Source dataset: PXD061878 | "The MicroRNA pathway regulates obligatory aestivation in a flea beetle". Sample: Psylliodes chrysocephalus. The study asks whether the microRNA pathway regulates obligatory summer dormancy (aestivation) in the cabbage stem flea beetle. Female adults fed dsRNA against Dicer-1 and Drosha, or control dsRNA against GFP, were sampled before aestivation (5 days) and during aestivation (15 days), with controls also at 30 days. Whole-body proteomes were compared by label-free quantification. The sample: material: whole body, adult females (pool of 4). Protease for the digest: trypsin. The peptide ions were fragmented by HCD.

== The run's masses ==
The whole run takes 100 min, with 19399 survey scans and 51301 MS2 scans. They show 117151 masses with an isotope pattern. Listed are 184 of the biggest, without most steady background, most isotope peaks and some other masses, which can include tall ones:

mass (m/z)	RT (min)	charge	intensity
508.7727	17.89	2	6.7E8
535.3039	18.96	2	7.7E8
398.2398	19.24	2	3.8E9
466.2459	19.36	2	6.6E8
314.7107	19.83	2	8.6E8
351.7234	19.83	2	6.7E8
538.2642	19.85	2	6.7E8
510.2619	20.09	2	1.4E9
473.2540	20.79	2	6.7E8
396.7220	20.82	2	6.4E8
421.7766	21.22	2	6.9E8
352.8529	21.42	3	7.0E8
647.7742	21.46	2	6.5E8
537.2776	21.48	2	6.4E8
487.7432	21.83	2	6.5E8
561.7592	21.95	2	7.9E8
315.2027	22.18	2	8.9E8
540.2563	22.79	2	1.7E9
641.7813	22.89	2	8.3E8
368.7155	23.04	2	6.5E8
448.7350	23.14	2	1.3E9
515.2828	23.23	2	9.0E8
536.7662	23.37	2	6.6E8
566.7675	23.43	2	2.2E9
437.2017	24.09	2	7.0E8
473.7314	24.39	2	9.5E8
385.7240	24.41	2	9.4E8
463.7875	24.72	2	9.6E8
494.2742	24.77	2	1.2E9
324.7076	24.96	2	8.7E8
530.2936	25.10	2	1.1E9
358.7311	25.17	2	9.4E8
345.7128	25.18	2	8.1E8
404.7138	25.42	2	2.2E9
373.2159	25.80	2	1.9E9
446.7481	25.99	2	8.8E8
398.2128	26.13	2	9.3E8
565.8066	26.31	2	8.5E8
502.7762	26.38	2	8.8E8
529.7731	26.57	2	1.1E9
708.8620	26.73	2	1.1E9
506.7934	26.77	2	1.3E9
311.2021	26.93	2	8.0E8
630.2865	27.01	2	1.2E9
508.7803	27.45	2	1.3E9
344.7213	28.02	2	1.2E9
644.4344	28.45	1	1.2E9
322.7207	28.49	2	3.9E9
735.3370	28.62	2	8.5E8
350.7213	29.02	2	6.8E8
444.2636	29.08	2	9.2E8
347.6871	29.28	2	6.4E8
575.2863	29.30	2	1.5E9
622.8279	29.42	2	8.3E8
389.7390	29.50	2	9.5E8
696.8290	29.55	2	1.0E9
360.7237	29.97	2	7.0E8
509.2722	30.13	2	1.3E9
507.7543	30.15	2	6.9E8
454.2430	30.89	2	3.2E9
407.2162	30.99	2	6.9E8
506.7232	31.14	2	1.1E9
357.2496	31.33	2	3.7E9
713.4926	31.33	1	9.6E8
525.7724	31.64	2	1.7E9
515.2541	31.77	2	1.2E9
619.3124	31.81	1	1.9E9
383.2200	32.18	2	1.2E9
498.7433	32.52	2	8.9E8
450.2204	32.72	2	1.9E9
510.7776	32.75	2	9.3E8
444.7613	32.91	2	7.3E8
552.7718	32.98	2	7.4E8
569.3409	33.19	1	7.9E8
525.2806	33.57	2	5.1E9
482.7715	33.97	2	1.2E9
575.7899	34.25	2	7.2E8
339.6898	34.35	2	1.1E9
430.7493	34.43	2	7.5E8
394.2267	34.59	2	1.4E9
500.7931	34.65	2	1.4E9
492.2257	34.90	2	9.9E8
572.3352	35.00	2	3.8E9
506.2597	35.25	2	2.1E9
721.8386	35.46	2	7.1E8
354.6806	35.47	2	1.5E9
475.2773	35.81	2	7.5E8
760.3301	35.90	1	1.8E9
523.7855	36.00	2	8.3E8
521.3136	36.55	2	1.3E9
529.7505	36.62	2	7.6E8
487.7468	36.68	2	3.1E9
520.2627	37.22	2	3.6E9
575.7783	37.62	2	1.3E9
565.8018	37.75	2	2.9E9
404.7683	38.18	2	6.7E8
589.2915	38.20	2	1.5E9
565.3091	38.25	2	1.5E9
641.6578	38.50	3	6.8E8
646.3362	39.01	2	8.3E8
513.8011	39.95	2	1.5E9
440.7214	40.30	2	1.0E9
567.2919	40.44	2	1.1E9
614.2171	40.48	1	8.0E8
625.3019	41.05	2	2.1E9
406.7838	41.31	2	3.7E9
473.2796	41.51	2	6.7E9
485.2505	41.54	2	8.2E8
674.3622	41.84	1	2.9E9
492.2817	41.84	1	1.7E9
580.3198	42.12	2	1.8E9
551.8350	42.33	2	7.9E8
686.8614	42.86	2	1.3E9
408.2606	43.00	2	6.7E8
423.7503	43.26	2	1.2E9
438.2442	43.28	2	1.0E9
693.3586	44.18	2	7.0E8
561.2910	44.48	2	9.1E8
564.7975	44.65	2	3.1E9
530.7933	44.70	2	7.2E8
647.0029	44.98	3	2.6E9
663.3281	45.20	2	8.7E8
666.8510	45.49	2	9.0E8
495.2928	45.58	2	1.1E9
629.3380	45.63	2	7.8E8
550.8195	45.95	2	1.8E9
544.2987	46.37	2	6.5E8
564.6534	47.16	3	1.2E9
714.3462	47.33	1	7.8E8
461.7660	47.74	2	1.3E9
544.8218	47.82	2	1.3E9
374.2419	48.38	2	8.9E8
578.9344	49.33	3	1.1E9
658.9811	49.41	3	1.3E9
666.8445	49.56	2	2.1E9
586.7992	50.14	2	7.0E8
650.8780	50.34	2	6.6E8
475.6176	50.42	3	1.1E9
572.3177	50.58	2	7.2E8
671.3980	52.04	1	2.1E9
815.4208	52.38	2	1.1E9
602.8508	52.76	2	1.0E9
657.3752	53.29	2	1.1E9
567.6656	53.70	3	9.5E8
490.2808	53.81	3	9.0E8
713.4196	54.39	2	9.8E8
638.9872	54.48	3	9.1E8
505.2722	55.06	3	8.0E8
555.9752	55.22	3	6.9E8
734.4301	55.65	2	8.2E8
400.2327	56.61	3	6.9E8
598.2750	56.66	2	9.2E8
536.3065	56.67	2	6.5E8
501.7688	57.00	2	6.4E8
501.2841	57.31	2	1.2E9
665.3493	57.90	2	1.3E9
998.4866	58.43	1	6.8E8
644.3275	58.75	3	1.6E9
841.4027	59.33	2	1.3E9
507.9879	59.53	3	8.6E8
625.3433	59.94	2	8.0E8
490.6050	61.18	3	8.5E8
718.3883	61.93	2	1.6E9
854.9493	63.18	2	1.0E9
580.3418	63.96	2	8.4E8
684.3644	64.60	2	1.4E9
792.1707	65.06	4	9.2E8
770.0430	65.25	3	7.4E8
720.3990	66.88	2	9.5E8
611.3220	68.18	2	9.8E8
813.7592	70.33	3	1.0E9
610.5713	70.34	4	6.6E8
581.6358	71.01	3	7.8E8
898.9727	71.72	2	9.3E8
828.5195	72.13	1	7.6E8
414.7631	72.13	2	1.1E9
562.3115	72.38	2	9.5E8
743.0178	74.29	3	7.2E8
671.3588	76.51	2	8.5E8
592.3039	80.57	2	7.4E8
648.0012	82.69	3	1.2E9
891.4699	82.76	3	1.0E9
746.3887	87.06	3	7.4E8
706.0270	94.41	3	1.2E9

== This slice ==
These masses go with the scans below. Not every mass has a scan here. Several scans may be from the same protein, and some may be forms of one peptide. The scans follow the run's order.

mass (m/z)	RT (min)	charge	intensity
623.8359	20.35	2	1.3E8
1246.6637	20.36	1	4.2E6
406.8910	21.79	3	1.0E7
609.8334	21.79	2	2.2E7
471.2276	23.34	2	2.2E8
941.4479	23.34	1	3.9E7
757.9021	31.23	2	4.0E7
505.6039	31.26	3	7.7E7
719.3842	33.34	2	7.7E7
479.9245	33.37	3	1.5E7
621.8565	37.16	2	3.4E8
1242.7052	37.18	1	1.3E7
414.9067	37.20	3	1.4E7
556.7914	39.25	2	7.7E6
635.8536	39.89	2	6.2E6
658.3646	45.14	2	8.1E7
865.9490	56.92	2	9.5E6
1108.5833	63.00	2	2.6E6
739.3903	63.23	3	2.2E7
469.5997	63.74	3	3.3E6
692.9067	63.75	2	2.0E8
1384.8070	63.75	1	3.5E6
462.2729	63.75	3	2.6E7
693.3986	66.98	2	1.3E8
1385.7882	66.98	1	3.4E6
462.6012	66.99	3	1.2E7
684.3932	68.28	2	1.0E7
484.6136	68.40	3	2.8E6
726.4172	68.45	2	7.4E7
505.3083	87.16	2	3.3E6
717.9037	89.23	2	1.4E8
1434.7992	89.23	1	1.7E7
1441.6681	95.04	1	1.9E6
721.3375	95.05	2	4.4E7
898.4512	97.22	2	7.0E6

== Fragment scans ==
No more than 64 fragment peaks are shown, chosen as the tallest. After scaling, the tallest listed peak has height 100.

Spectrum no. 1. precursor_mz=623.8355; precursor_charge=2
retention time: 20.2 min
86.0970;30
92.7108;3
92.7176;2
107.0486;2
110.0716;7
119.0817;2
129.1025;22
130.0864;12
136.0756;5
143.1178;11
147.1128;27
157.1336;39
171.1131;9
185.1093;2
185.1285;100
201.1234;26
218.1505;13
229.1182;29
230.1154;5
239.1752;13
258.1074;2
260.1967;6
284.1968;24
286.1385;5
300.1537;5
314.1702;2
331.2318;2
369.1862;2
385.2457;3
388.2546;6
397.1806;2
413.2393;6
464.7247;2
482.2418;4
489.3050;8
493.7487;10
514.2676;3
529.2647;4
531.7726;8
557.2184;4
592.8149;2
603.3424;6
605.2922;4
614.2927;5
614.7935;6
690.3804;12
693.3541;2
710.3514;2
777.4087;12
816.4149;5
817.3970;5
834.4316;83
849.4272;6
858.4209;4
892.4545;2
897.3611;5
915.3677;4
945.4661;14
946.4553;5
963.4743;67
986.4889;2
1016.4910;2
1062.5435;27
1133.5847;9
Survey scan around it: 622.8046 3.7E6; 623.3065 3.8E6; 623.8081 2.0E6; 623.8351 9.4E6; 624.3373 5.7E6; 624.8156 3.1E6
Fragment matches:
ion	m/z
immonium L/I	86.0970
y1-H2O	129.1025
y1-NH3	130.0864
internal AV-CO	143.1178
y1	147.1128
a2	157.1336
internal AV	171.1131
b2	185.1285
internal VE-CO	201.1234
internal VE	229.1182
internal TQ	230.1154
y2	260.1967
b3	284.1968
internal VEG	286.1385
internal AVE	300.1537
a4	385.2457
y3	388.2546
b4	413.2393
y9²⁺	482.2418
y4	489.3050
y10²⁺	531.7726
y5	603.3424
y6	690.3804
y7	777.4087
y8-H2O	816.4149
y8	834.4316
y9-H2O	945.4661
y9-NH3	946.4553
y9	963.4743
y10	1062.5435
y11	1133.5847
Sequence: LAVEGSSNTQLK - near certain
Apparently also in the isolation window: STAHC[+57.0215]WATIAK (2+), giving y2 218.1505, y3 331.2318, b4 397.1806, y7 849.4272, y8 986.4889

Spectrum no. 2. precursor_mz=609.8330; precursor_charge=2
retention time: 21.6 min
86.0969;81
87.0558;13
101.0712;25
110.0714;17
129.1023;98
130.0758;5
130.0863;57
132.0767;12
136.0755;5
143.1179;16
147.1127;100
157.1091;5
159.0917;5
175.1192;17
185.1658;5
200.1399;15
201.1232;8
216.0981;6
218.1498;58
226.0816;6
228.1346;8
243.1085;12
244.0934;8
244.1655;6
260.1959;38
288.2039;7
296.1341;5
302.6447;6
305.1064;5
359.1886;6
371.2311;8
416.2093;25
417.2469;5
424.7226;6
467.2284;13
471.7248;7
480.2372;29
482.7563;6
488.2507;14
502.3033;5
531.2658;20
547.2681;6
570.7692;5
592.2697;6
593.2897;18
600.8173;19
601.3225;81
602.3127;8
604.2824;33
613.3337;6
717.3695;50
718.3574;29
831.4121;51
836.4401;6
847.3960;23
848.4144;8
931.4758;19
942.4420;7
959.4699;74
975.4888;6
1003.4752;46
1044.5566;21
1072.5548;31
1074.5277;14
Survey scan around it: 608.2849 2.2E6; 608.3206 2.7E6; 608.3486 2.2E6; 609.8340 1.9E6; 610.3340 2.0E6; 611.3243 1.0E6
Fragment matches:
ion	m/z
immonium L/I	86.0969
immonium N	87.0558
immonium Q	101.0712
y1-H2O	129.1023
y1-NH3	130.0863
y1	147.1127
internal LN-CO	200.1399
internal NE-CO	216.0981
internal NE-H2O	226.0816
internal LN	228.1346
internal NQ	243.1085
internal NE	244.0934
y2	260.1959
b5²⁺	302.6447
b6²⁺	359.1886
y3-NH3	371.2311
b7²⁺	416.2093
b8-NH3²⁺	471.7248
b8²⁺	480.2372
y4	502.3033
b4	547.2681
parent-NH3²⁺	601.3225
b5	604.2824
b6	717.3695
b7	831.4121
a8	931.4758
b8-NH3	942.4420
b8	959.4699
y9-H2O	1044.5566
b9	1072.5548
Sequence: RFNEGLNQLK - near certain

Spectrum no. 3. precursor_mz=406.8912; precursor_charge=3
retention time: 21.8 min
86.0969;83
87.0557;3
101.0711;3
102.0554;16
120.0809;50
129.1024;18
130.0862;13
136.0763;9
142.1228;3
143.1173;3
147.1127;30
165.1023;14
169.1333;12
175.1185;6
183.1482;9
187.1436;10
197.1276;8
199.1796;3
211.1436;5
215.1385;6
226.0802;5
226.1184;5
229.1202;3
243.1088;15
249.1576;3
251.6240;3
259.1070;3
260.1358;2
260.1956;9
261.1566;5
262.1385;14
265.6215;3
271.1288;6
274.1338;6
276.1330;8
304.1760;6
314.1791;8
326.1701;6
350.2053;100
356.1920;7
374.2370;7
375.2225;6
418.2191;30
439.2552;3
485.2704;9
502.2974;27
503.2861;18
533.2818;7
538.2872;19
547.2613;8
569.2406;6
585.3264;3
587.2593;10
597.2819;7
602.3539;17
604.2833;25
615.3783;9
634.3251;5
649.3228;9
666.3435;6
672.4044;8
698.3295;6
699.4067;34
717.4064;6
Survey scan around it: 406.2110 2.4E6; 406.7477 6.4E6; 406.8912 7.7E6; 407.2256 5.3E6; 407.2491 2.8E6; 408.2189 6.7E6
The same neutral mass as scan 2, at another charge and at about the same time. Shared peaks include scan 2's b4, b5, y1, y2 and y4.
Fragment matches:
ion	m/z
immonium L/I	86.0969
immonium N	87.0557
immonium Q	101.0711
immonium E	102.0554
immonium F	120.0809
y1-H2O	129.1024
y1-NH3	130.0862
y1	147.1127
internal NQ	243.1088
y2	260.1956
b4-NH3²⁺	265.6215
b4²⁺	274.1338
b2	304.1760
internal LNQ	356.1920
b3	418.2191
y4-NH3	485.2704
y4	502.2974
b4	547.2613
b5-NH3	587.2593
b5	604.2833
y5	615.3783
y6	672.4044
Sequence: RFNEGLNQLK - near certain

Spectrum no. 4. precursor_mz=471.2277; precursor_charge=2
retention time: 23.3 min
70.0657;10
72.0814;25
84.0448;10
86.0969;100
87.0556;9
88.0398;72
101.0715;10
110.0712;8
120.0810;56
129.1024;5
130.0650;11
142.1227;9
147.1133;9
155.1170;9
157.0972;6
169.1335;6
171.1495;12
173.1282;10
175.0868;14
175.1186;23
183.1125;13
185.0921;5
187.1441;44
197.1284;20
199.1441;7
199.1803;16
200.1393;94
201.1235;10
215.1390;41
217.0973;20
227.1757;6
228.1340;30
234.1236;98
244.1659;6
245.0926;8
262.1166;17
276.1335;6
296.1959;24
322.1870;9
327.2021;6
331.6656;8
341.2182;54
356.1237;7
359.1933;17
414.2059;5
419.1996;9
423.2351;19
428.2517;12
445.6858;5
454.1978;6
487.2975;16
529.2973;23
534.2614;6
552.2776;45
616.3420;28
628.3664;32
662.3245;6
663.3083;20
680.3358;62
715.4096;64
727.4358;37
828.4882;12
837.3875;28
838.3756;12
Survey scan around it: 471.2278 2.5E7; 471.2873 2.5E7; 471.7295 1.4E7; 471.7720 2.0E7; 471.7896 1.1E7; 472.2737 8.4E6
Fragment matches:
ion	m/z
immonium E-H2O	84.0448
a1	87.0556
immonium Q	101.0715
immonium F	120.0810
y1	175.1186
a2	234.1236
b2-NH3	245.0926
b2	262.1166
y2	322.1870
y5-H2O²⁺	331.6656
y6²⁺	414.2059
y3	423.2351
y4-H2O	534.2614
y4	552.2776
y5-H2O	662.3245
y5-NH3	663.3083
y5	680.3358
Sequence: NFQETFR - near certain
Apparently also in the isolation window: LTVVTSPPK (2+), giving y1 147.1133, b2 215.1390, y2 244.1659, y3 341.2182, y4 428.2517, y5 529.2973, y6 628.3664, y7 727.4358

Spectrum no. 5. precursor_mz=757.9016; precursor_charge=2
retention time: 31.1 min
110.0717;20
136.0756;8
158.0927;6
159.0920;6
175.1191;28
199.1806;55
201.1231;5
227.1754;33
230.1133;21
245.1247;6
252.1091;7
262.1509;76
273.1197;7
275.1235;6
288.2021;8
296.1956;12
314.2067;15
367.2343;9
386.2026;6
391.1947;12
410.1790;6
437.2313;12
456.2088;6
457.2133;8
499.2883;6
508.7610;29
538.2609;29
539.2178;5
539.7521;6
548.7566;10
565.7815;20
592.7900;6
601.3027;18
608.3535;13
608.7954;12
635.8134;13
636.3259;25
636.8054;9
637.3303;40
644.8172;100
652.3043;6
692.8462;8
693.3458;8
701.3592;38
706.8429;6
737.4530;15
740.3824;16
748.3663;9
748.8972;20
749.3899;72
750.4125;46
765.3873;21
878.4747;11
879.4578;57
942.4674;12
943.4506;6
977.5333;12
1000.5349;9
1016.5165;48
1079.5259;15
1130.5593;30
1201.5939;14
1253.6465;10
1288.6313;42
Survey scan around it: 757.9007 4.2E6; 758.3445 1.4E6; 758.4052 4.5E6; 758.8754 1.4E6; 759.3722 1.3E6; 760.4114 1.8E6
Fragment matches:
ion	m/z
immonium H	110.0717
y1-NH3	158.0927
y1	175.1191
a2	199.1806
internal LS	201.1231
b2	227.1754
y2-NH3	245.1247
internal NH	252.1091
y2	262.1509
internal SAN	273.1197
b3-H2O	296.1956
b3	314.2067
b4-H2O	367.2343
internal LSAN	386.2026
y3	391.1947
internal SANH	410.1790
b5	499.2883
y8²⁺	508.7610
y4	538.2609
y9²⁺	565.7815
y10-NH3²⁺	592.7900
y10²⁺	601.3027
y11-H2O²⁺	635.8134
y5	637.3303
y11²⁺	644.8172
y12-NH3²⁺	692.8462
y12-NH3²⁺ 13C	693.3458
y12²⁺	701.3592
b7-NH3	748.3663
parent-H2O²⁺	748.8972
parent-NH3²⁺	749.3899
y6	750.4125
b7	765.3873
b8	878.4747
y7	879.4578
b9	977.5333
y8	1016.5165
y9	1130.5593
y10	1201.5939
b11	1253.6465
y11	1288.6313
Sequence: LLSANHEIVFESR - near certain

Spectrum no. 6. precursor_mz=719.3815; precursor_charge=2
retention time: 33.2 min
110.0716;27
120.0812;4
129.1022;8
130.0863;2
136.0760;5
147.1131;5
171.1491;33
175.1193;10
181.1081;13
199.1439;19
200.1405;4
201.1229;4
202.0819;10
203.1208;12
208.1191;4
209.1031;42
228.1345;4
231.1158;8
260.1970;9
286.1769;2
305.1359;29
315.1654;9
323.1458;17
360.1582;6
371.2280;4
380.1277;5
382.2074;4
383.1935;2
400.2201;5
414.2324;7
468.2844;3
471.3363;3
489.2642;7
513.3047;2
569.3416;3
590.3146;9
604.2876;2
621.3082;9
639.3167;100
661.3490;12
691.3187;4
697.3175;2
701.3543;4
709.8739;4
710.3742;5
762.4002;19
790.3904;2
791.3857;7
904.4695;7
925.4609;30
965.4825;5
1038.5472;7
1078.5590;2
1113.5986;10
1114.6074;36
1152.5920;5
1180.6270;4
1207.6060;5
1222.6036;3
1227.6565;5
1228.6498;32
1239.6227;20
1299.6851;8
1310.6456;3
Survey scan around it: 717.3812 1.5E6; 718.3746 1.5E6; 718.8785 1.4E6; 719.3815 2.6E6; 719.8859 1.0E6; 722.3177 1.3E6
Fragment matches:
ion	m/z
y1-H2O	129.1022
y1-NH3	130.0863
immonium Y	136.0760
y1	147.1131
a2	171.1491
b2	199.1439
y2	260.1970
b3	286.1769
internal SNL	315.1654
b4-H2O	382.2074
b4-NH3	383.1935
b4	400.2201
y4-H2O	414.2324
y5	489.2642
b5	513.3047
y6	590.3146
y7	661.3490
parent-H2O²⁺	710.3742
y8	762.4002
y9	925.4609
y10	1038.5472
y11	1152.5920
y12-NH3	1222.6036
y12	1239.6227
Sequence: VVSNLYTATGGDLK - near certain

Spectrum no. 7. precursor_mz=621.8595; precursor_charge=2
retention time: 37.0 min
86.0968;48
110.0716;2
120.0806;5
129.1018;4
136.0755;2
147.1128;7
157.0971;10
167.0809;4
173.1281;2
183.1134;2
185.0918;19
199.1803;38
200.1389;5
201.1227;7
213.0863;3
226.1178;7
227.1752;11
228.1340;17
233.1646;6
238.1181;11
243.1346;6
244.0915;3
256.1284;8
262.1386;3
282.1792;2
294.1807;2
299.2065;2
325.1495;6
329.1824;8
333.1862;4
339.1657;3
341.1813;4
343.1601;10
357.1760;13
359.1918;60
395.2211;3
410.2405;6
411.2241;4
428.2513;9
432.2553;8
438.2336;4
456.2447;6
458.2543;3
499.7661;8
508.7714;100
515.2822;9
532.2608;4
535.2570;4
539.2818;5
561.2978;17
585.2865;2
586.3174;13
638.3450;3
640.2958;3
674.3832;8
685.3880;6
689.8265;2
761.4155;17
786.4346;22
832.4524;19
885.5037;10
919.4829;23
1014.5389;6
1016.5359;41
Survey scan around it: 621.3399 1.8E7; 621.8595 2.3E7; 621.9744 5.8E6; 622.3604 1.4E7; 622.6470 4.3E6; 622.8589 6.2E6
Fragment matches:
ion	m/z
immonium L/I	86.0968
internal PS-CO	157.0971
internal PS-H2O	167.0809
internal SI-CO	173.1281
internal SI-H2O	183.1134
internal PS	185.0918
a2	199.1803
internal SI	201.1227
b2	227.1752
internal PSA-H2O	238.1181
internal IE	243.1346
internal PSA	256.1284
y6-NH3²⁺	329.1824
y3	333.1862
internal PSAS	343.1601
internal SASI	359.1918
y4	432.2553
internal PSASI	456.2447
y10-H2O²⁺	499.7661
y10²⁺	508.7714
y5	561.2978
internal PSASIE	585.2865
y6	674.3832
y7	761.4155
y8	832.4524
y9	919.4829
y10	1016.5359
Sequence: LIPSASIEVTGR - near certain

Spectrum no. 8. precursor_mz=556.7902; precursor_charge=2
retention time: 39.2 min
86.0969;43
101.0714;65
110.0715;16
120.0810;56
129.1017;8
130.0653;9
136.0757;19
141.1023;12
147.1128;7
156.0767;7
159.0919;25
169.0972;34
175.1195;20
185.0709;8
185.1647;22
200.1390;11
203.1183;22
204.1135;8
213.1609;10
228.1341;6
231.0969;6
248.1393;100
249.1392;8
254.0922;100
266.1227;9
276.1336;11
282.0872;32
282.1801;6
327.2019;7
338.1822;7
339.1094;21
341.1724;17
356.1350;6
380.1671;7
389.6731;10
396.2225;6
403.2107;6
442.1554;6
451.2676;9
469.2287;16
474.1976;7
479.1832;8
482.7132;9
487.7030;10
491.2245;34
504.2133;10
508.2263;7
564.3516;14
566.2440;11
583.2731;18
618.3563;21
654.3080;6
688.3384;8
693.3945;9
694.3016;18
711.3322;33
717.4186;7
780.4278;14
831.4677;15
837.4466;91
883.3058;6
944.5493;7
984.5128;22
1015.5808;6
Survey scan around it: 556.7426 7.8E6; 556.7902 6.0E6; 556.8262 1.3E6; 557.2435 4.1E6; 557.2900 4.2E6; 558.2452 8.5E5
Fragment matches:
ion	m/z
immonium L/I	86.0969
a1	101.0714
immonium F	120.0810
immonium Y	136.0757
y1	175.1195
a2	248.1393
b2	276.1336
y2	338.1822
y3	451.2676
y4	564.3516
y5	693.3945
y6	780.4278
y7	837.4466
y8	984.5128
Sequence: [+57.0215]-AFGSEILYR - likely

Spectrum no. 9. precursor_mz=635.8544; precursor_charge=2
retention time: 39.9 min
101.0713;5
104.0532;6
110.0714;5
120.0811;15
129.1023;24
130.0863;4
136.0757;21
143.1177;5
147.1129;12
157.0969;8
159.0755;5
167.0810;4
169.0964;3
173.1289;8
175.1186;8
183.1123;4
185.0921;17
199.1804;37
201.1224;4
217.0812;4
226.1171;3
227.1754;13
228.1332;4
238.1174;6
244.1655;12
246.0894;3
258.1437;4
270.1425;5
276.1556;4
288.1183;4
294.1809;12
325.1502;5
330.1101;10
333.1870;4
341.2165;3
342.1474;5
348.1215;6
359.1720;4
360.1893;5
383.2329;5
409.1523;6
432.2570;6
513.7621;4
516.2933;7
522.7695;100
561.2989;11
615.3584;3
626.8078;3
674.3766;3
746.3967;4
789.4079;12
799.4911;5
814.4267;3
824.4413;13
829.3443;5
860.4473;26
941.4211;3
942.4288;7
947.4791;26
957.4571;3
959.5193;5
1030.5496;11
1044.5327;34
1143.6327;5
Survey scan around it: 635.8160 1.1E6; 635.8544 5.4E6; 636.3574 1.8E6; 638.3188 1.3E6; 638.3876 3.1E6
Against scan 7, the neutral mass is about 27.99 Da heavier. Recurring here: scan 7's b2, y3, y4, y5 and y6. Shifted by that mass, divided by the ion's charge: scan 7's y7 to 789.4079, y8 to 860.4473, y9 to 947.4791, y10 to 1044.5327, y10²⁺ to 522.7695.
Fragment matches:
ion	m/z
internal PS-CO	157.0969
internal SA	159.0755
internal PS-H2O	167.0810
internal VT-CO	173.1289
y1	175.1186
internal VT-H2O	183.1123
internal PS	185.0921
a2	199.1804
internal VT	201.1224
b2	227.1754
internal VTG	258.1437
y3	333.1870
y4	432.2570
y10-H2O²⁺	513.7621
y10²⁺	522.7695
y5	561.2989
y6	674.3766
y7	789.4079
y8	860.4473
y9	947.4791
y10	1044.5327
Sequence: LIPSAS[+27.9949]IEVTGR - very likely

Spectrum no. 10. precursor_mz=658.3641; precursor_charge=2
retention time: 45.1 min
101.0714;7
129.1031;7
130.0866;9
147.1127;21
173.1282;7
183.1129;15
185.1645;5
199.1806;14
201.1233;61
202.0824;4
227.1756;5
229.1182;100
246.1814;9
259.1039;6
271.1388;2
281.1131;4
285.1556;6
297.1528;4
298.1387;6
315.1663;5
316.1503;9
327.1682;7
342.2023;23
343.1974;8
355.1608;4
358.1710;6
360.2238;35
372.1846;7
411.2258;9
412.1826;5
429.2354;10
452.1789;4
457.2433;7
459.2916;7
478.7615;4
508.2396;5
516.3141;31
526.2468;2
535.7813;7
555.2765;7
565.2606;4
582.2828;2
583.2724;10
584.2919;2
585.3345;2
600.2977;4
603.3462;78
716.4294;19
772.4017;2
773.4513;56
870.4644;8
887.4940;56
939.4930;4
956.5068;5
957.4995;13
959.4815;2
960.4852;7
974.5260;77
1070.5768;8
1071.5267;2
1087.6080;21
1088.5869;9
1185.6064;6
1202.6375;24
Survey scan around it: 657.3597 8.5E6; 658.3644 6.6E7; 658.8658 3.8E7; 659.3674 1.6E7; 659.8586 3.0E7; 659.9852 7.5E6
Fragment matches:
ion	m/z
y1-H2O	129.1031
y1-NH3	130.0866
y1	147.1127
a2	201.1233
internal SN	202.0824
b2	229.1182
y2	246.1814
internal SNG	259.1039
internal GVN	271.1388
internal NGL	285.1556
internal DLS-H2O	298.1387
internal LSN	315.1663
internal DLS	316.1503
b3	342.2023
y3-NH3	343.1974
internal SGVN	358.1710
y3	360.2238
internal LSNG	372.1846
b4-H2O	411.2258
b4	429.2354
y4	459.2916
y10-H2O²⁺	478.7615
y5	516.3141
b5-NH3	526.2468
b6-H2O	582.2828
b6-NH3	583.2724
y6-H2O	585.3345
b6	600.2977
y6	603.3462
y7	716.4294
y8	773.4513
y9-NH3	870.4644
y9	887.4940
b10	956.5068
y10-NH3	957.4995
y10	974.5260
y11-NH3	1070.5768
y11	1087.6080
y12-NH3	1185.6064
y12	1202.6375
Sequence: IDLSNGLSGVNVK - near certain

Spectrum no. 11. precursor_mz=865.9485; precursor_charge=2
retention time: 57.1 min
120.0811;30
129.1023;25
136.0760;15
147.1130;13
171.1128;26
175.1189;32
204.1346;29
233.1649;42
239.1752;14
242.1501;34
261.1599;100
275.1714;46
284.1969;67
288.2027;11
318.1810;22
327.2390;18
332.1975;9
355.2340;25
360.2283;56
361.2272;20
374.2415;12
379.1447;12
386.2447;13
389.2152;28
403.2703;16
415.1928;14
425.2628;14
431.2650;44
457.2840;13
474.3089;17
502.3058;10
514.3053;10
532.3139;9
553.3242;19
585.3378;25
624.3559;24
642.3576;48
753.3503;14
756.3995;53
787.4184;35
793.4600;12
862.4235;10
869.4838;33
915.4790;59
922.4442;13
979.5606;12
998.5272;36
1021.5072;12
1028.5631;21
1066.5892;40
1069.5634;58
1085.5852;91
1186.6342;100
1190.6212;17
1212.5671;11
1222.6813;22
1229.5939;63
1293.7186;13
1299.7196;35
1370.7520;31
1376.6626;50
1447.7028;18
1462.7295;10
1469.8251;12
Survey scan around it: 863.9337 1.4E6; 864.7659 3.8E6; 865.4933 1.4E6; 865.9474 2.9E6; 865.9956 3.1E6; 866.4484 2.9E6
Fragment matches:
ion	m/z
immonium F	120.0811
y1-H2O	129.1023
y1	147.1130
b2	171.1128
y2	204.1346
internal GLA	242.1501
y3	275.1714
b3	284.1969
a4	327.2390
internal LAF	332.1975
b4	355.2340
y4	374.2415
internal AFC[+57.0215]	379.1447
internal GLAF	389.2152
a5	474.3089
b5	502.3058
y6	585.3378
y7	642.3576
y8	756.3995
y9	869.4838
y10	998.5272
y11	1069.5634
y12-NH3	1212.5671
y12	1229.5939
y13	1376.6626
y14	1447.7028
Sequence: IGLAFC[+57.0215]AEINGPNVAGK - near certain

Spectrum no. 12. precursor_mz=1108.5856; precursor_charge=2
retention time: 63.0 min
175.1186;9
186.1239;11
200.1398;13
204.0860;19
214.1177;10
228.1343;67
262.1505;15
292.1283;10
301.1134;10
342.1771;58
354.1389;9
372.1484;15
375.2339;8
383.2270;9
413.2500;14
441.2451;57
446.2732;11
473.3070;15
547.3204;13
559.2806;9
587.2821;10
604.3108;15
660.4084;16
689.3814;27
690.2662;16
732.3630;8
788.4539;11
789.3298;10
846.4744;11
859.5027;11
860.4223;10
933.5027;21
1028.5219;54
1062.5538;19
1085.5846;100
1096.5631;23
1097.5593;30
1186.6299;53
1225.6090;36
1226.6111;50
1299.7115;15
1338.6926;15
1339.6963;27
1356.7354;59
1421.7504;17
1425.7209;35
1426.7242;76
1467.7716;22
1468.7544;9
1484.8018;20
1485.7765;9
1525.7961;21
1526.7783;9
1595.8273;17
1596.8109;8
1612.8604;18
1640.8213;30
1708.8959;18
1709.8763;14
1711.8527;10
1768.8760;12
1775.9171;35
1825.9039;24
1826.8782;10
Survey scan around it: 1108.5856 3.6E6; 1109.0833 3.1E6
Fragment matches: nothing assigned
Sequence: no peptide assigned

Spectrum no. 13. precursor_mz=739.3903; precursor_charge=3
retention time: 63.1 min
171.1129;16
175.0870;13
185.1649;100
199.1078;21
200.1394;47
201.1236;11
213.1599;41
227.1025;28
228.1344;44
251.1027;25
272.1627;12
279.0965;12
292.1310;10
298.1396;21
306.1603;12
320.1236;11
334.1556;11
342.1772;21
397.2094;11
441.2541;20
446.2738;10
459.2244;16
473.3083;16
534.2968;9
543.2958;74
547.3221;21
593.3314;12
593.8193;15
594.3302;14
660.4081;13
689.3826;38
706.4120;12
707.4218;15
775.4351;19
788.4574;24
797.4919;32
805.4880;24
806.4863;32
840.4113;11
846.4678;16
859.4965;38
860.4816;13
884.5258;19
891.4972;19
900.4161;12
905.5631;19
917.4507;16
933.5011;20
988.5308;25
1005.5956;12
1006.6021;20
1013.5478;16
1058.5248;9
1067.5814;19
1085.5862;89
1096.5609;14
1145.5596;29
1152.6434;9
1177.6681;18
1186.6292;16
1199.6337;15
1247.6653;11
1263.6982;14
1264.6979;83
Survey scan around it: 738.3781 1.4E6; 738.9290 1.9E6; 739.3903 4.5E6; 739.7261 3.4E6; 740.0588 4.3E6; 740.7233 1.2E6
Fragment matches: nothing assigned
Sequence: unassigned

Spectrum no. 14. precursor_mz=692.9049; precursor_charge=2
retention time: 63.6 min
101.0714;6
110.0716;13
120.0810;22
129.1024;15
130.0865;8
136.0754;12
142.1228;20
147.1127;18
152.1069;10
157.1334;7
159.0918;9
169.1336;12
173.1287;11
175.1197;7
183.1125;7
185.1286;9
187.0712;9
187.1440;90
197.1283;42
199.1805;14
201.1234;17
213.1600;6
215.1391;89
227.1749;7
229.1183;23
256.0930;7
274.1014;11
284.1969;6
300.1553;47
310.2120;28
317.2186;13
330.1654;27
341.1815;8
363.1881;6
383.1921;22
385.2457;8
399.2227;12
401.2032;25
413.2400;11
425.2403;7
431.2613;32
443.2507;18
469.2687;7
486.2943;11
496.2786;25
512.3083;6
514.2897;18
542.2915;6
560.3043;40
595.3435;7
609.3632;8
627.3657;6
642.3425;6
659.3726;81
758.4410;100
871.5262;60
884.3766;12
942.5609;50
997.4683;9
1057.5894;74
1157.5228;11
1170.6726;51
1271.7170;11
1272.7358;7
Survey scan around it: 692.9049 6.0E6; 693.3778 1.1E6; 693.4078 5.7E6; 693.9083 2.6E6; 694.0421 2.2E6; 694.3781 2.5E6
Fragment matches:
ion	m/z
y1-H2O	129.1024
y1-NH3	130.0865
y1	147.1127
internal AL-CO	157.1334
internal AL	185.1286
internal DA	187.0712
a2	187.1440
b2-H2O	197.1283
internal LD-CO	201.1234
internal LV	213.1600
b2	215.1391
internal LD	229.1183
internal ALV	284.1969
internal LDA	300.1553
b3-H2O	310.2120
y3	317.2186
internal TLD	330.1654
internal DALV	399.2227
internal TLDA	401.2032
internal LDAL	413.2400
b4-H2O	425.2403
y4	431.2613
b4	443.2507
a5	486.2943
b5-H2O	496.2786
b5	514.2897
y5-H2O	542.2915
y5	560.3043
b6-H2O	609.3632
b6	627.3657
y6-NH3	642.3425
y6	659.3726
y7	758.4410
y8	871.5262
y9	942.5609
y10	1057.5894
y11	1170.6726
y12	1271.7170
Sequence: LTLDALVVENGLK - near certain

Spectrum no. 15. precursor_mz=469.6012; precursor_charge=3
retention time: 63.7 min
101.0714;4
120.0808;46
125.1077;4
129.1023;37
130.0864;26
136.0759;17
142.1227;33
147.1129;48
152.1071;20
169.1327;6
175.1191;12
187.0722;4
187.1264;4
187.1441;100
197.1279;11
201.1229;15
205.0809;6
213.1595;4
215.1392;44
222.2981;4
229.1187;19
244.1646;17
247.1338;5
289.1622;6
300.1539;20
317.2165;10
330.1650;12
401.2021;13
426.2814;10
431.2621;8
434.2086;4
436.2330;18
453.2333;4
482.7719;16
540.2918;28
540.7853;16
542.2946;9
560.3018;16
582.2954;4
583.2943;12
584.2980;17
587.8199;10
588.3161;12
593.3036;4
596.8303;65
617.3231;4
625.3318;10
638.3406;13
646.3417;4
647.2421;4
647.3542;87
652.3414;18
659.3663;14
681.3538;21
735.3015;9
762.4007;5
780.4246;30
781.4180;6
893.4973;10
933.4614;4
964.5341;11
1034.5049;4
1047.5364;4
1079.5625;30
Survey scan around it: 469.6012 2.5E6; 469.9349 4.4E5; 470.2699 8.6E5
Against scan 14, this peptide measures about 21.99 Da heavier. The peaks in common include that scan's b2, y1, y3 and y4. Moved by the same mass: that scan's y5 to 582.2954, y6 to 681.3538, y7 to 780.4246, y8 to 893.4973, y9 to 964.5341.
Fragment matches:
ion	m/z
y1-H2O	129.1023
y1-NH3	130.0864
y1	147.1129
internal DA	187.0722
a2	187.1441
b2-H2O	197.1279
internal LD-CO	201.1229
internal LV	213.1595
b2	215.1392
internal LD	229.1187
internal LDA	300.1539
y3	317.2165
internal TLD	330.1650
internal TLDA	401.2021
y4	431.2621
y9²⁺	482.7719
y10²⁺	540.2918
y5	582.2954
y11-H2O²⁺	587.8199
y11-NH3²⁺	588.3161
y11²⁺	596.8303
y12-H2O²⁺	638.3406
y12²⁺	647.3542
y6	681.3538
y7-H2O	762.4007
y7	780.4246
y8	893.4973
y9	964.5341
y10	1079.5625
Sequence: LTLDALVVENGLK and a sodium ion in place of a proton (+21.982 Da), position not fixed by the fragments - very likely

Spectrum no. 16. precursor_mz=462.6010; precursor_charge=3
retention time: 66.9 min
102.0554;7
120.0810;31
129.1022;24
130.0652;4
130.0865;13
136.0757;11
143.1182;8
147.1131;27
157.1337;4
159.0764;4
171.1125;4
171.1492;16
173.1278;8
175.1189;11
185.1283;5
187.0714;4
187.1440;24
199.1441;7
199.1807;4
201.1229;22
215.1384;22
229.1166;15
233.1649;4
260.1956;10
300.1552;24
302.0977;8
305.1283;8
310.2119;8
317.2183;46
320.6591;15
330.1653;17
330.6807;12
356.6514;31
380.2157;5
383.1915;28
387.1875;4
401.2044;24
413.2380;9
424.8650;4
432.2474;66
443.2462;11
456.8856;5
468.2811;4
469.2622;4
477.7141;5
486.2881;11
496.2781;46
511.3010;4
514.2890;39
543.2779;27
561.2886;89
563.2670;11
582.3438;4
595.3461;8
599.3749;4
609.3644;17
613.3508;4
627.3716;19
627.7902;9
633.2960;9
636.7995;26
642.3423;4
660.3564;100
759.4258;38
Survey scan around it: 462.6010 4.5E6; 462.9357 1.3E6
Relative to scan 14, the neutral mass is about 0.99 Da heavier. Shared peaks include that scan's b2, b4, b5, b6, y1 and y3. Moved by the same mass: scan 14's y4 to 432.2474, y5 to 561.2886, y6 to 660.3564, y7 to 759.4258.
Fragment matches:
ion	m/z
immonium E	102.0554
y1-H2O	129.1022
y1-NH3	130.0865
internal GL-CO	143.1182
y1	147.1131
internal AL-CO	157.1337
internal DA-CO	159.0764
internal GL	171.1125
internal VV-CO	171.1492
internal AL	185.1283
internal DA	187.0714
a2	187.1440
internal VV	199.1441
internal LD-CO	201.1229
b2	215.1384
internal LD	229.1166
y2	260.1956
internal LDA	300.1552
internal EN[+0.9840]G	302.0977
b3-H2O	310.2119
y3	317.2183
internal TLD	330.1653
y6²⁺	330.6807
y7²⁺	380.2157
internal TLDA	401.2044
internal LDAL	413.2380
y4	432.2474
b4	443.2462
b5-H2O	496.2781
b5	514.2890
y5-H2O	543.2779
y5	561.2886
a6	599.3749
b6-H2O	609.3644
b6	627.3716
y6-H2O	642.3423
y6	660.3564
y7	759.4258
Sequence: LTLDALVVEN[+0.9840]GLK - near certain

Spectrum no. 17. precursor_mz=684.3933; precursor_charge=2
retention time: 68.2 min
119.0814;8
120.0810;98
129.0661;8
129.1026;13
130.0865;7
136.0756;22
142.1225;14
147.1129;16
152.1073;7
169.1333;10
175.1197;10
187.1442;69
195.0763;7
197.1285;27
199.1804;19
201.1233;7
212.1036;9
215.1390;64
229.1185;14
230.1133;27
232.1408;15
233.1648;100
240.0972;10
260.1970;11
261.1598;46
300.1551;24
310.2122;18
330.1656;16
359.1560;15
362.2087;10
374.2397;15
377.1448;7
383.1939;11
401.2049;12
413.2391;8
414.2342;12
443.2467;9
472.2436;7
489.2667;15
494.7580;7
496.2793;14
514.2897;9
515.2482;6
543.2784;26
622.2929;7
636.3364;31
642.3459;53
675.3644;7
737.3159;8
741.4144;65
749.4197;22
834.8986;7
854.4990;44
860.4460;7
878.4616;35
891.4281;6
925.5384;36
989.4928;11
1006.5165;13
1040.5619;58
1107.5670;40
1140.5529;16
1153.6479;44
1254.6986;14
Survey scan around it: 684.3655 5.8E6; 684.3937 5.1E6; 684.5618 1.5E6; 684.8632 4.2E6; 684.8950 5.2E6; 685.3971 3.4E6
Compared with scan 14, this peptide measures about 17.02 Da lighter. Shared peaks include that scan's b2, b4, b5 and y1. Shifted by that mass: that scan's y4 to 414.2342, y5 to 543.2784, y6 to 642.3459, y7 to 741.4144, y8 to 854.4990.
Fragment matches:
ion	m/z
y1-H2O	129.1026
y1-NH3	130.0865
y1	147.1129
a2	187.1442
b2-H2O	197.1285
internal LD-CO	201.1233
b2	215.1390
internal LD	229.1185
y2	260.1970
internal LDA	300.1551
b3-H2O	310.2122
internal TLD	330.1656
y7-H2O²⁺	362.2087
internal TLDA	401.2049
internal LDAL	413.2391
y4	414.2342
b4	443.2467
b5-H2O	496.2793
b5	514.2897
y5	543.2784
y6	642.3459
y7	741.4144
y8	854.4990
y9	925.5384
y10	1040.5619
y11	1153.6479
y12	1254.6986
Sequence: LTLDALVVEN[-17.0265]GLK - likely

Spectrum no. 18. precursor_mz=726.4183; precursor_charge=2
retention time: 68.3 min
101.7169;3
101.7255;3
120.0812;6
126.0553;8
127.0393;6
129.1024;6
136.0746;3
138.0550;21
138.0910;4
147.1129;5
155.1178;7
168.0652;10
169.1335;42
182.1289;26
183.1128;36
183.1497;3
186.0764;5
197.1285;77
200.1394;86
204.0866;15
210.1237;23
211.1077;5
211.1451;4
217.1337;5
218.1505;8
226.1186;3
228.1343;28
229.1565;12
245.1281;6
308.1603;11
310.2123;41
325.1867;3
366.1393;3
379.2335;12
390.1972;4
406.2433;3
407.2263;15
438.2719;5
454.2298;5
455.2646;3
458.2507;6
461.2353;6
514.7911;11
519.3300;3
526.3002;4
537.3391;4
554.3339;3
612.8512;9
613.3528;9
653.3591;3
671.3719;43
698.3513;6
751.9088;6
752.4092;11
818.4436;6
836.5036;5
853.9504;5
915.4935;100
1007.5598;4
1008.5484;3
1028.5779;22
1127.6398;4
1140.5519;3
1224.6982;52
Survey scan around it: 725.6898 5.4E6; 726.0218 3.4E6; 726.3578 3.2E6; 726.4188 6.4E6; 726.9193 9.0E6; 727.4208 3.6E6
Fragment matches:
ion	m/z
immonium F	120.0812
y1-H2O	129.1024
y1	147.1129
internal VP-CO	169.1335
internal LP-CO	183.1497
internal VP	197.1285
a2	200.1394
b2-H2O	210.1237
b2-NH3	211.1077
internal LP	211.1451
internal PF-CO	217.1337
y2	218.1505
b2	228.1343
internal PF	245.1281
b3-NH3	308.1603
internal PVL	310.2123
b3	325.1867
y4	390.1972
b4-H2O	406.2433
b4-NH3	407.2263
internal PLAGD	454.2298
internal LPFP	455.2646
y9²⁺	458.2507
y5	461.2353
y10²⁺	514.7911
b5-H2O	519.3300
internal PFPLA	526.3002
b5	537.3391
internal PVLPF	554.3339
y12²⁺	612.8512
y12²⁺ 13C	613.3528
y7-H2O	653.3591
y7	671.3719
y8	818.4436
y9	915.4935
y10	1028.5779
y11	1127.6398
y12	1224.6982
Sequence: QVPVLPFPLAGDAK - near certain

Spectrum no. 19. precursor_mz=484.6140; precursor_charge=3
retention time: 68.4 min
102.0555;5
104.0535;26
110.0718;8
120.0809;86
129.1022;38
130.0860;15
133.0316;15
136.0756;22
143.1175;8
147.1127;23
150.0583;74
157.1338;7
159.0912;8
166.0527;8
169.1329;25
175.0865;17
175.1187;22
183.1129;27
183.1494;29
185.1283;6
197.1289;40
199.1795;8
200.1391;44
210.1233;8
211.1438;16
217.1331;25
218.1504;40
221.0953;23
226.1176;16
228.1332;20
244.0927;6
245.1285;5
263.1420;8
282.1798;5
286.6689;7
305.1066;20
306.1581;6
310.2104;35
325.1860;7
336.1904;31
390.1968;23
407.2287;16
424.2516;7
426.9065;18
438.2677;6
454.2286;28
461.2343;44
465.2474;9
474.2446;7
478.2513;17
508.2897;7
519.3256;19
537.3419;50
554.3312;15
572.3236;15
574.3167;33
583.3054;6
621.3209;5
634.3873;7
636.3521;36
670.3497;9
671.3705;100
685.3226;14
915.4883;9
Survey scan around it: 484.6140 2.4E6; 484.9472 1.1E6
Same neutral mass as scan 18, in a different charge state and at about the same time. Shared peaks include scan 18's b3, b5, y1, y2, y4, y5, y7 and y9.
Fragment matches:
ion	m/z
immonium F	120.0809
y1-H2O	129.1022
y1-NH3	130.0860
y1	147.1127
internal LA-CO	157.1338
internal VP-CO	169.1329
internal LP-CO	183.1494
internal LA	185.1283
internal VP	197.1289
a2	200.1391
b2-H2O	210.1233
internal LP	211.1438
internal PF-CO	217.1331
y2	218.1504
b2	228.1332
internal AGD	244.0927
internal PF	245.1285
internal PLA	282.1798
internal PVL	310.2104
b3	325.1860
y7²⁺	336.1904
y4	390.1968
b4-NH3	407.2287
b4	424.2516
internal PLAGD	454.2286
y5	461.2343
b5-H2O	519.3256
b5	537.3419
internal PVLPF	554.3312
y6	574.3167
b6	634.3873
y7	671.3705
y9	915.4883
Sequence: QVPVLPFPLAGDAK - near certain

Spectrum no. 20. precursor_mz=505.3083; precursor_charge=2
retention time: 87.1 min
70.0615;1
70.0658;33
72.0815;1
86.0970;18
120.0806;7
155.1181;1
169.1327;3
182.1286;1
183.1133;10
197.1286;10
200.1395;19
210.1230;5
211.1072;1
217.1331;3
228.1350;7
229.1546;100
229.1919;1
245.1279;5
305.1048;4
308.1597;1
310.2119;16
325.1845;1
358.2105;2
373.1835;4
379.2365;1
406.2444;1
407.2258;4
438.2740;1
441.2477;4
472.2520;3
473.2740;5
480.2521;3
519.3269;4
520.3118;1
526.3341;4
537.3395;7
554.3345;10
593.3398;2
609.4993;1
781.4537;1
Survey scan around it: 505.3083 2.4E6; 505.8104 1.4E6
Relative to scan 19, this peptide measures about 442.22 Da lighter. Recurring here: scan 19's b2, b3 and b5. Shifted by that mass: scan 19's y7 to 229.1546 (y2 here), y9 to 473.2740 (y4 here).
Fragment matches:
ion	m/z
immonium P	70.0658
immonium V	72.0815
immonium L/I	86.0970
immonium F	120.0806
internal VP-CO	169.1327
internal VP	197.1286
a2	200.1395
b2-H2O	210.1230
b2-NH3	211.1072
internal PF-CO	217.1331
b2	228.1350
y2	229.1546
internal PF	245.1279
b3-NH3	308.1597
internal PVL	310.2119
b3	325.1845
y3-H2O	358.2105
b4-H2O	406.2444
b4-NH3	407.2258
y4	473.2740
b5-H2O	519.3269
b5-NH3	520.3118
b5	537.3395
internal PVLPF	554.3345
b7	781.4537
Sequence: QVPVLPFPL - very likely

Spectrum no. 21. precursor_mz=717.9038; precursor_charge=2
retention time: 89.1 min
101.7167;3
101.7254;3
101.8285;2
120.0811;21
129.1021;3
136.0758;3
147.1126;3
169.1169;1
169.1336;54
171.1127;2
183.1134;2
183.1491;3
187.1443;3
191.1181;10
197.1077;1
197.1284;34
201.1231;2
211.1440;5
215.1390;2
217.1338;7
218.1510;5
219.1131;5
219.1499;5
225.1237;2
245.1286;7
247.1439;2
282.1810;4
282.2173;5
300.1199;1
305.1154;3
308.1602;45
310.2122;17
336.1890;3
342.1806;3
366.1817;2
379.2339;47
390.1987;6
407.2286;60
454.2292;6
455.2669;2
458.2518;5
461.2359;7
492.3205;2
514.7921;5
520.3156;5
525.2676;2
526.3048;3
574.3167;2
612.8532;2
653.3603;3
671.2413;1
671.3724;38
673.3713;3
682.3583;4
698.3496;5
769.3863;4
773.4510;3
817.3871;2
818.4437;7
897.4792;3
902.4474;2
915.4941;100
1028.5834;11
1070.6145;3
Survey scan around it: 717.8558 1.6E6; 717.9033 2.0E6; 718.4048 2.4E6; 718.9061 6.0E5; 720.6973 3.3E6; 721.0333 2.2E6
Against scan 19, this peptide measures about 17.03 Da lighter. The peaks in common include scan 19's y1, y2, y4, y5, y6, y7, y7²⁺ and y9. Moved by the same mass: scan 19's b3 to 308.1602, b4 to 407.2286, b5 to 520.3156.
Fragment matches:
ion	m/z
immonium F	120.0811
y1-H2O	129.1021
y1	147.1126
internal VP-CO	169.1336
a2	183.1134
internal LP-CO	183.1491
internal VP	197.1284
y2-NH3	201.1231
internal LP	211.1440
internal PF-CO	217.1338
y2	218.1510
internal PF	245.1286
internal PLA	282.1810
b3	308.1602
internal PVL	310.2122
y7²⁺	336.1890
internal PFP	342.1806
a4	379.2339
y4	390.1987
b4	407.2286
internal PLAGD	454.2292
internal LPFP	455.2669
y9²⁺	458.2518
y5	461.2359
a5	492.3205
y10²⁺	514.7921
b5	520.3156
internal PLAGDA	525.2676
internal PFPLA	526.3048
y6	574.3167
y12²⁺	612.8532
y7-H2O	653.3603
y7	671.3724
y8	818.4437
y9-H2O	897.4792
y9	915.4941
y10	1028.5834
Sequence: [-17.0265]-QVPVLPFPLAGDAK - near certain

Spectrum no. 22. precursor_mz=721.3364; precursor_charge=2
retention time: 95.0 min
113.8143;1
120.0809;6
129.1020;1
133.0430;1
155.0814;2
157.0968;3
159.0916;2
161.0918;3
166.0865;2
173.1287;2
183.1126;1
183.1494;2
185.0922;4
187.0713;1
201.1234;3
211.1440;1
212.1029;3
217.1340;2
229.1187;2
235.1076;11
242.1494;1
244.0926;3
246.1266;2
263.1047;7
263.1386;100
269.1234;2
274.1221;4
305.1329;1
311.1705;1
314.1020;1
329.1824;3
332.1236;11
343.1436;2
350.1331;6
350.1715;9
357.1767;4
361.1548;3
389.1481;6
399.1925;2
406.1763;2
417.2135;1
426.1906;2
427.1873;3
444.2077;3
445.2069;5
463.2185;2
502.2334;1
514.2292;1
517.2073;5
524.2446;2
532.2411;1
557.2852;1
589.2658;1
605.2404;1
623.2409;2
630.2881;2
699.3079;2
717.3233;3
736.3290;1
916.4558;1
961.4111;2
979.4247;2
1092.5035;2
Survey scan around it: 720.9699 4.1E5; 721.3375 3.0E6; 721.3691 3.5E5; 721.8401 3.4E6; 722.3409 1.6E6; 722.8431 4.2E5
Fragment matches:
ion	m/z
immonium F	120.0809
immonium C(cam)	133.0430
internal SP-CO	157.0968
y1	166.0865
internal SI-CO	173.1287
internal SI-H2O	183.1126
internal SP	185.0922
internal SI	201.1234
internal LD	229.1187
a2	235.1076
internal QL	242.1494
internal DQ	244.0926
internal IC[+57.0215]-CO	246.1266
b2	263.1047
y2	263.1386
internal IC[+57.0215]	274.1221
internal QLS-H2O	311.1705
internal QLS	329.1824
b3-H2O	332.1236
internal SIC[+57.0215]-H2O	343.1436
b3	350.1331
y3	350.1715
internal LDQ	357.1767
internal SIC[+57.0215]	361.1548
internal C[+57.0215]LD	389.1481
internal DQLS	444.2077
b4-H2O	445.2069
b4	463.2185
internal IC[+57.0215]LD	502.2334
internal C[+57.0215]LDQ	517.2073
b5-H2O	605.2404
b5	623.2409
b6	736.3290
b8-H2O	961.4111
b8	979.4247
b9	1092.5035
Sequence: DFSIC[+57.0215]LDQLSPF - near certain

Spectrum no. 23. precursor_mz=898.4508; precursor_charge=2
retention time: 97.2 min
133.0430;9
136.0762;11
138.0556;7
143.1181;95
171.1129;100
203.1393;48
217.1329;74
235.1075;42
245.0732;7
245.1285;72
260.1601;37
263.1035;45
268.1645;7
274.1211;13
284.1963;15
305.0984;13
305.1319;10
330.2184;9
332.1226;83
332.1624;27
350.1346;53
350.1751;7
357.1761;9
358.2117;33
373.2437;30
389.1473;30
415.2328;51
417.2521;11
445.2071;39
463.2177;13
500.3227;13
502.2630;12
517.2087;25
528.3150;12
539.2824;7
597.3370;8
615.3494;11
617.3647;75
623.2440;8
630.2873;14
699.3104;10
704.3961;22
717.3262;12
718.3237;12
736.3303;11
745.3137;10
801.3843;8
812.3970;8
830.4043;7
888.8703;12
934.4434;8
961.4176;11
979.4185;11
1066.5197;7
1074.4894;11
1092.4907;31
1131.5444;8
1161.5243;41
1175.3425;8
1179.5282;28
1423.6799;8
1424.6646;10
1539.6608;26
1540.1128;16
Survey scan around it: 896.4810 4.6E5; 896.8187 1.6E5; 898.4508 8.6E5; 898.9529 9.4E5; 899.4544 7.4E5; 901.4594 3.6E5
Compared with scan 22, this peptide measures about 354.23 Da heavier. The peaks in common include that scan's b2, b3, b4, b5, b6, b8 and b9. Moved by the same mass: that scan's y2 to 617.3647 (y6 here), y3 to 704.3961 (y7 here).
Fragment matches:
ion	m/z
immonium C(cam)	133.0430
internal IG-CO	143.1181
internal IG	171.1129
y2	203.1393
internal PF-CO	217.1329
a2	235.1075
internal PF	245.1285
y3	260.1601
b2	263.1035
internal IC[+57.0215]	274.1211
internal IGL	284.1963
b3-H2O	332.1226
internal SPF	332.1624
b3	350.1346
internal LDQ	357.1761
internal PFI	358.2117
y4	373.2437
internal C[+57.0215]LD	389.1473
internal PFIG	415.2328
b4-H2O	445.2071
b4	463.2177
internal C[+57.0215]LDQ	517.2087
internal PFIGL	528.3150
y6	617.3647
b5	623.2440
y7	704.3961
b6-H2O	718.3237
b6	736.3303
b8-H2O	961.4176
b8	979.4185
b9-H2O	1074.4894
b9	1092.4907
b10-H2O	1161.5243
b10	1179.5282
Sequence: DFSIC[+57.0215]LDQLSPFIGLA - near certain

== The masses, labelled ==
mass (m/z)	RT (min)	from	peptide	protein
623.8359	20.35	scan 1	LAVEGSSNTQLK	Apolipophorin (A0A9P0CET2)
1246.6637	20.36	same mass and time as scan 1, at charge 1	LAVEGSSNTQLK	Apolipophorin (A0A9P0CET2)
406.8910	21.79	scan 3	RFNEGLNQLK	Apolipophorin (A0A9P0CET2)
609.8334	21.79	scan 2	RFNEGLNQLK	Apolipophorin (A0A9P0CET2)
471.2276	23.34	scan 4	NFQETFR	Apolipophorin (A0A9P0CET2)
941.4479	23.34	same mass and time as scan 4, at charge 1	NFQETFR	Apolipophorin (A0A9P0CET2)
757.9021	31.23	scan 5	LLSANHEIVFESR	Apolipophorin (A0A9P0CET2)
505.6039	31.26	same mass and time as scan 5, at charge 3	LLSANHEIVFESR	Apolipophorin (A0A9P0CET2)
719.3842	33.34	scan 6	VVSNLYTATGGDLK	Apolipophorin (A0A9P0CET2)
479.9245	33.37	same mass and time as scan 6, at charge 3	VVSNLYTATGGDLK	Apolipophorin (A0A9P0CET2)
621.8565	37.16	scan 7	LIPSASIEVTGR	Apolipophorin (A0A9P0CET2)
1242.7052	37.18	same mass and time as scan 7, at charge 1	LIPSASIEVTGR	Apolipophorin (A0A9P0CET2)
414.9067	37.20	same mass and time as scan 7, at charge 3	LIPSASIEVTGR	Apolipophorin (A0A9P0CET2)
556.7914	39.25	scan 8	[+57.0215]-AFGSEILYR (uncertain)	Apolipophorin (A0A9P0CET2), if the peptide is right
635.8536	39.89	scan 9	LIPSAS[+27.9949]IEVTGR	Apolipophorin (A0A9P0CET2)
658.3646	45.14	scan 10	IDLSNGLSGVNVK	Apolipophorin (A0A9P0CET2)
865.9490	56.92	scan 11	IGLAFC[+57.0215]AEINGPNVAGK	Apolipophorin (A0A9P0CET2)
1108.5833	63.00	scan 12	unknown	-
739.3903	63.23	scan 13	unknown	-
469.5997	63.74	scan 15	LTLDALVVENGLK and a sodium ion in place of a proton (+21.982 Da), position not fixed by the fragments	Apolipophorin (A0A9P0CET2)
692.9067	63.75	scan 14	LTLDALVVENGLK	Apolipophorin (A0A9P0CET2)
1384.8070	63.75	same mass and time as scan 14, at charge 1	LTLDALVVENGLK	Apolipophorin (A0A9P0CET2)
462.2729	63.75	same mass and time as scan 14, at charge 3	LTLDALVVENGLK	Apolipophorin (A0A9P0CET2)
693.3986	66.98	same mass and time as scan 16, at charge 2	LTLDALVVEN[+0.9840]GLK	Apolipophorin (A0A9P0CET2)
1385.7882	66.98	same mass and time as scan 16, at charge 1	LTLDALVVEN[+0.9840]GLK	Apolipophorin (A0A9P0CET2)
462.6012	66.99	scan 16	LTLDALVVEN[+0.9840]GLK	Apolipophorin (A0A9P0CET2)
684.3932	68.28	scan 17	LTLDALVVEN[-17.0265]GLK (uncertain)	Apolipophorin (A0A9P0CET2), if the peptide is right
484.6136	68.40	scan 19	QVPVLPFPLAGDAK	Apolipophorin (A0A9P0CET2)
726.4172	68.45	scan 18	QVPVLPFPLAGDAK	Apolipophorin (A0A9P0CET2)
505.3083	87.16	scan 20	QVPVLPFPL	Apolipophorin (A0A9P0CET2)
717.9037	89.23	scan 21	[-17.0265]-QVPVLPFPLAGDAK	Apolipophorin (A0A9P0CET2)
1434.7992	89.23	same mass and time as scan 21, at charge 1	[-17.0265]-QVPVLPFPLAGDAK	Apolipophorin (A0A9P0CET2)
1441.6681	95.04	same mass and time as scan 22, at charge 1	DFSIC[+57.0215]LDQLSPF	Apolipophorin (A0A9P0CET2)
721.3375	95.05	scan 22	DFSIC[+57.0215]LDQLSPF	Apolipophorin (A0A9P0CET2)
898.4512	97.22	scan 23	DFSIC[+57.0215]LDQLSPFIGLA	Apolipophorin (A0A9P0CET2)

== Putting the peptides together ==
- Scans 1, 2, 3, 4, 5, 6, 7, 9, 10, 11, 14, 15, 16, 18, 19, 20, 21, 22 and 23: 13 peptides of Apolipophorin (PSYICH_LOCUS3168, A0A9P0CET2). These scans cover residues 780-796, 818-829, 851-902, 912-924 and 942-984 of its 3356 residues. Scans 8 and 17 may belong here too.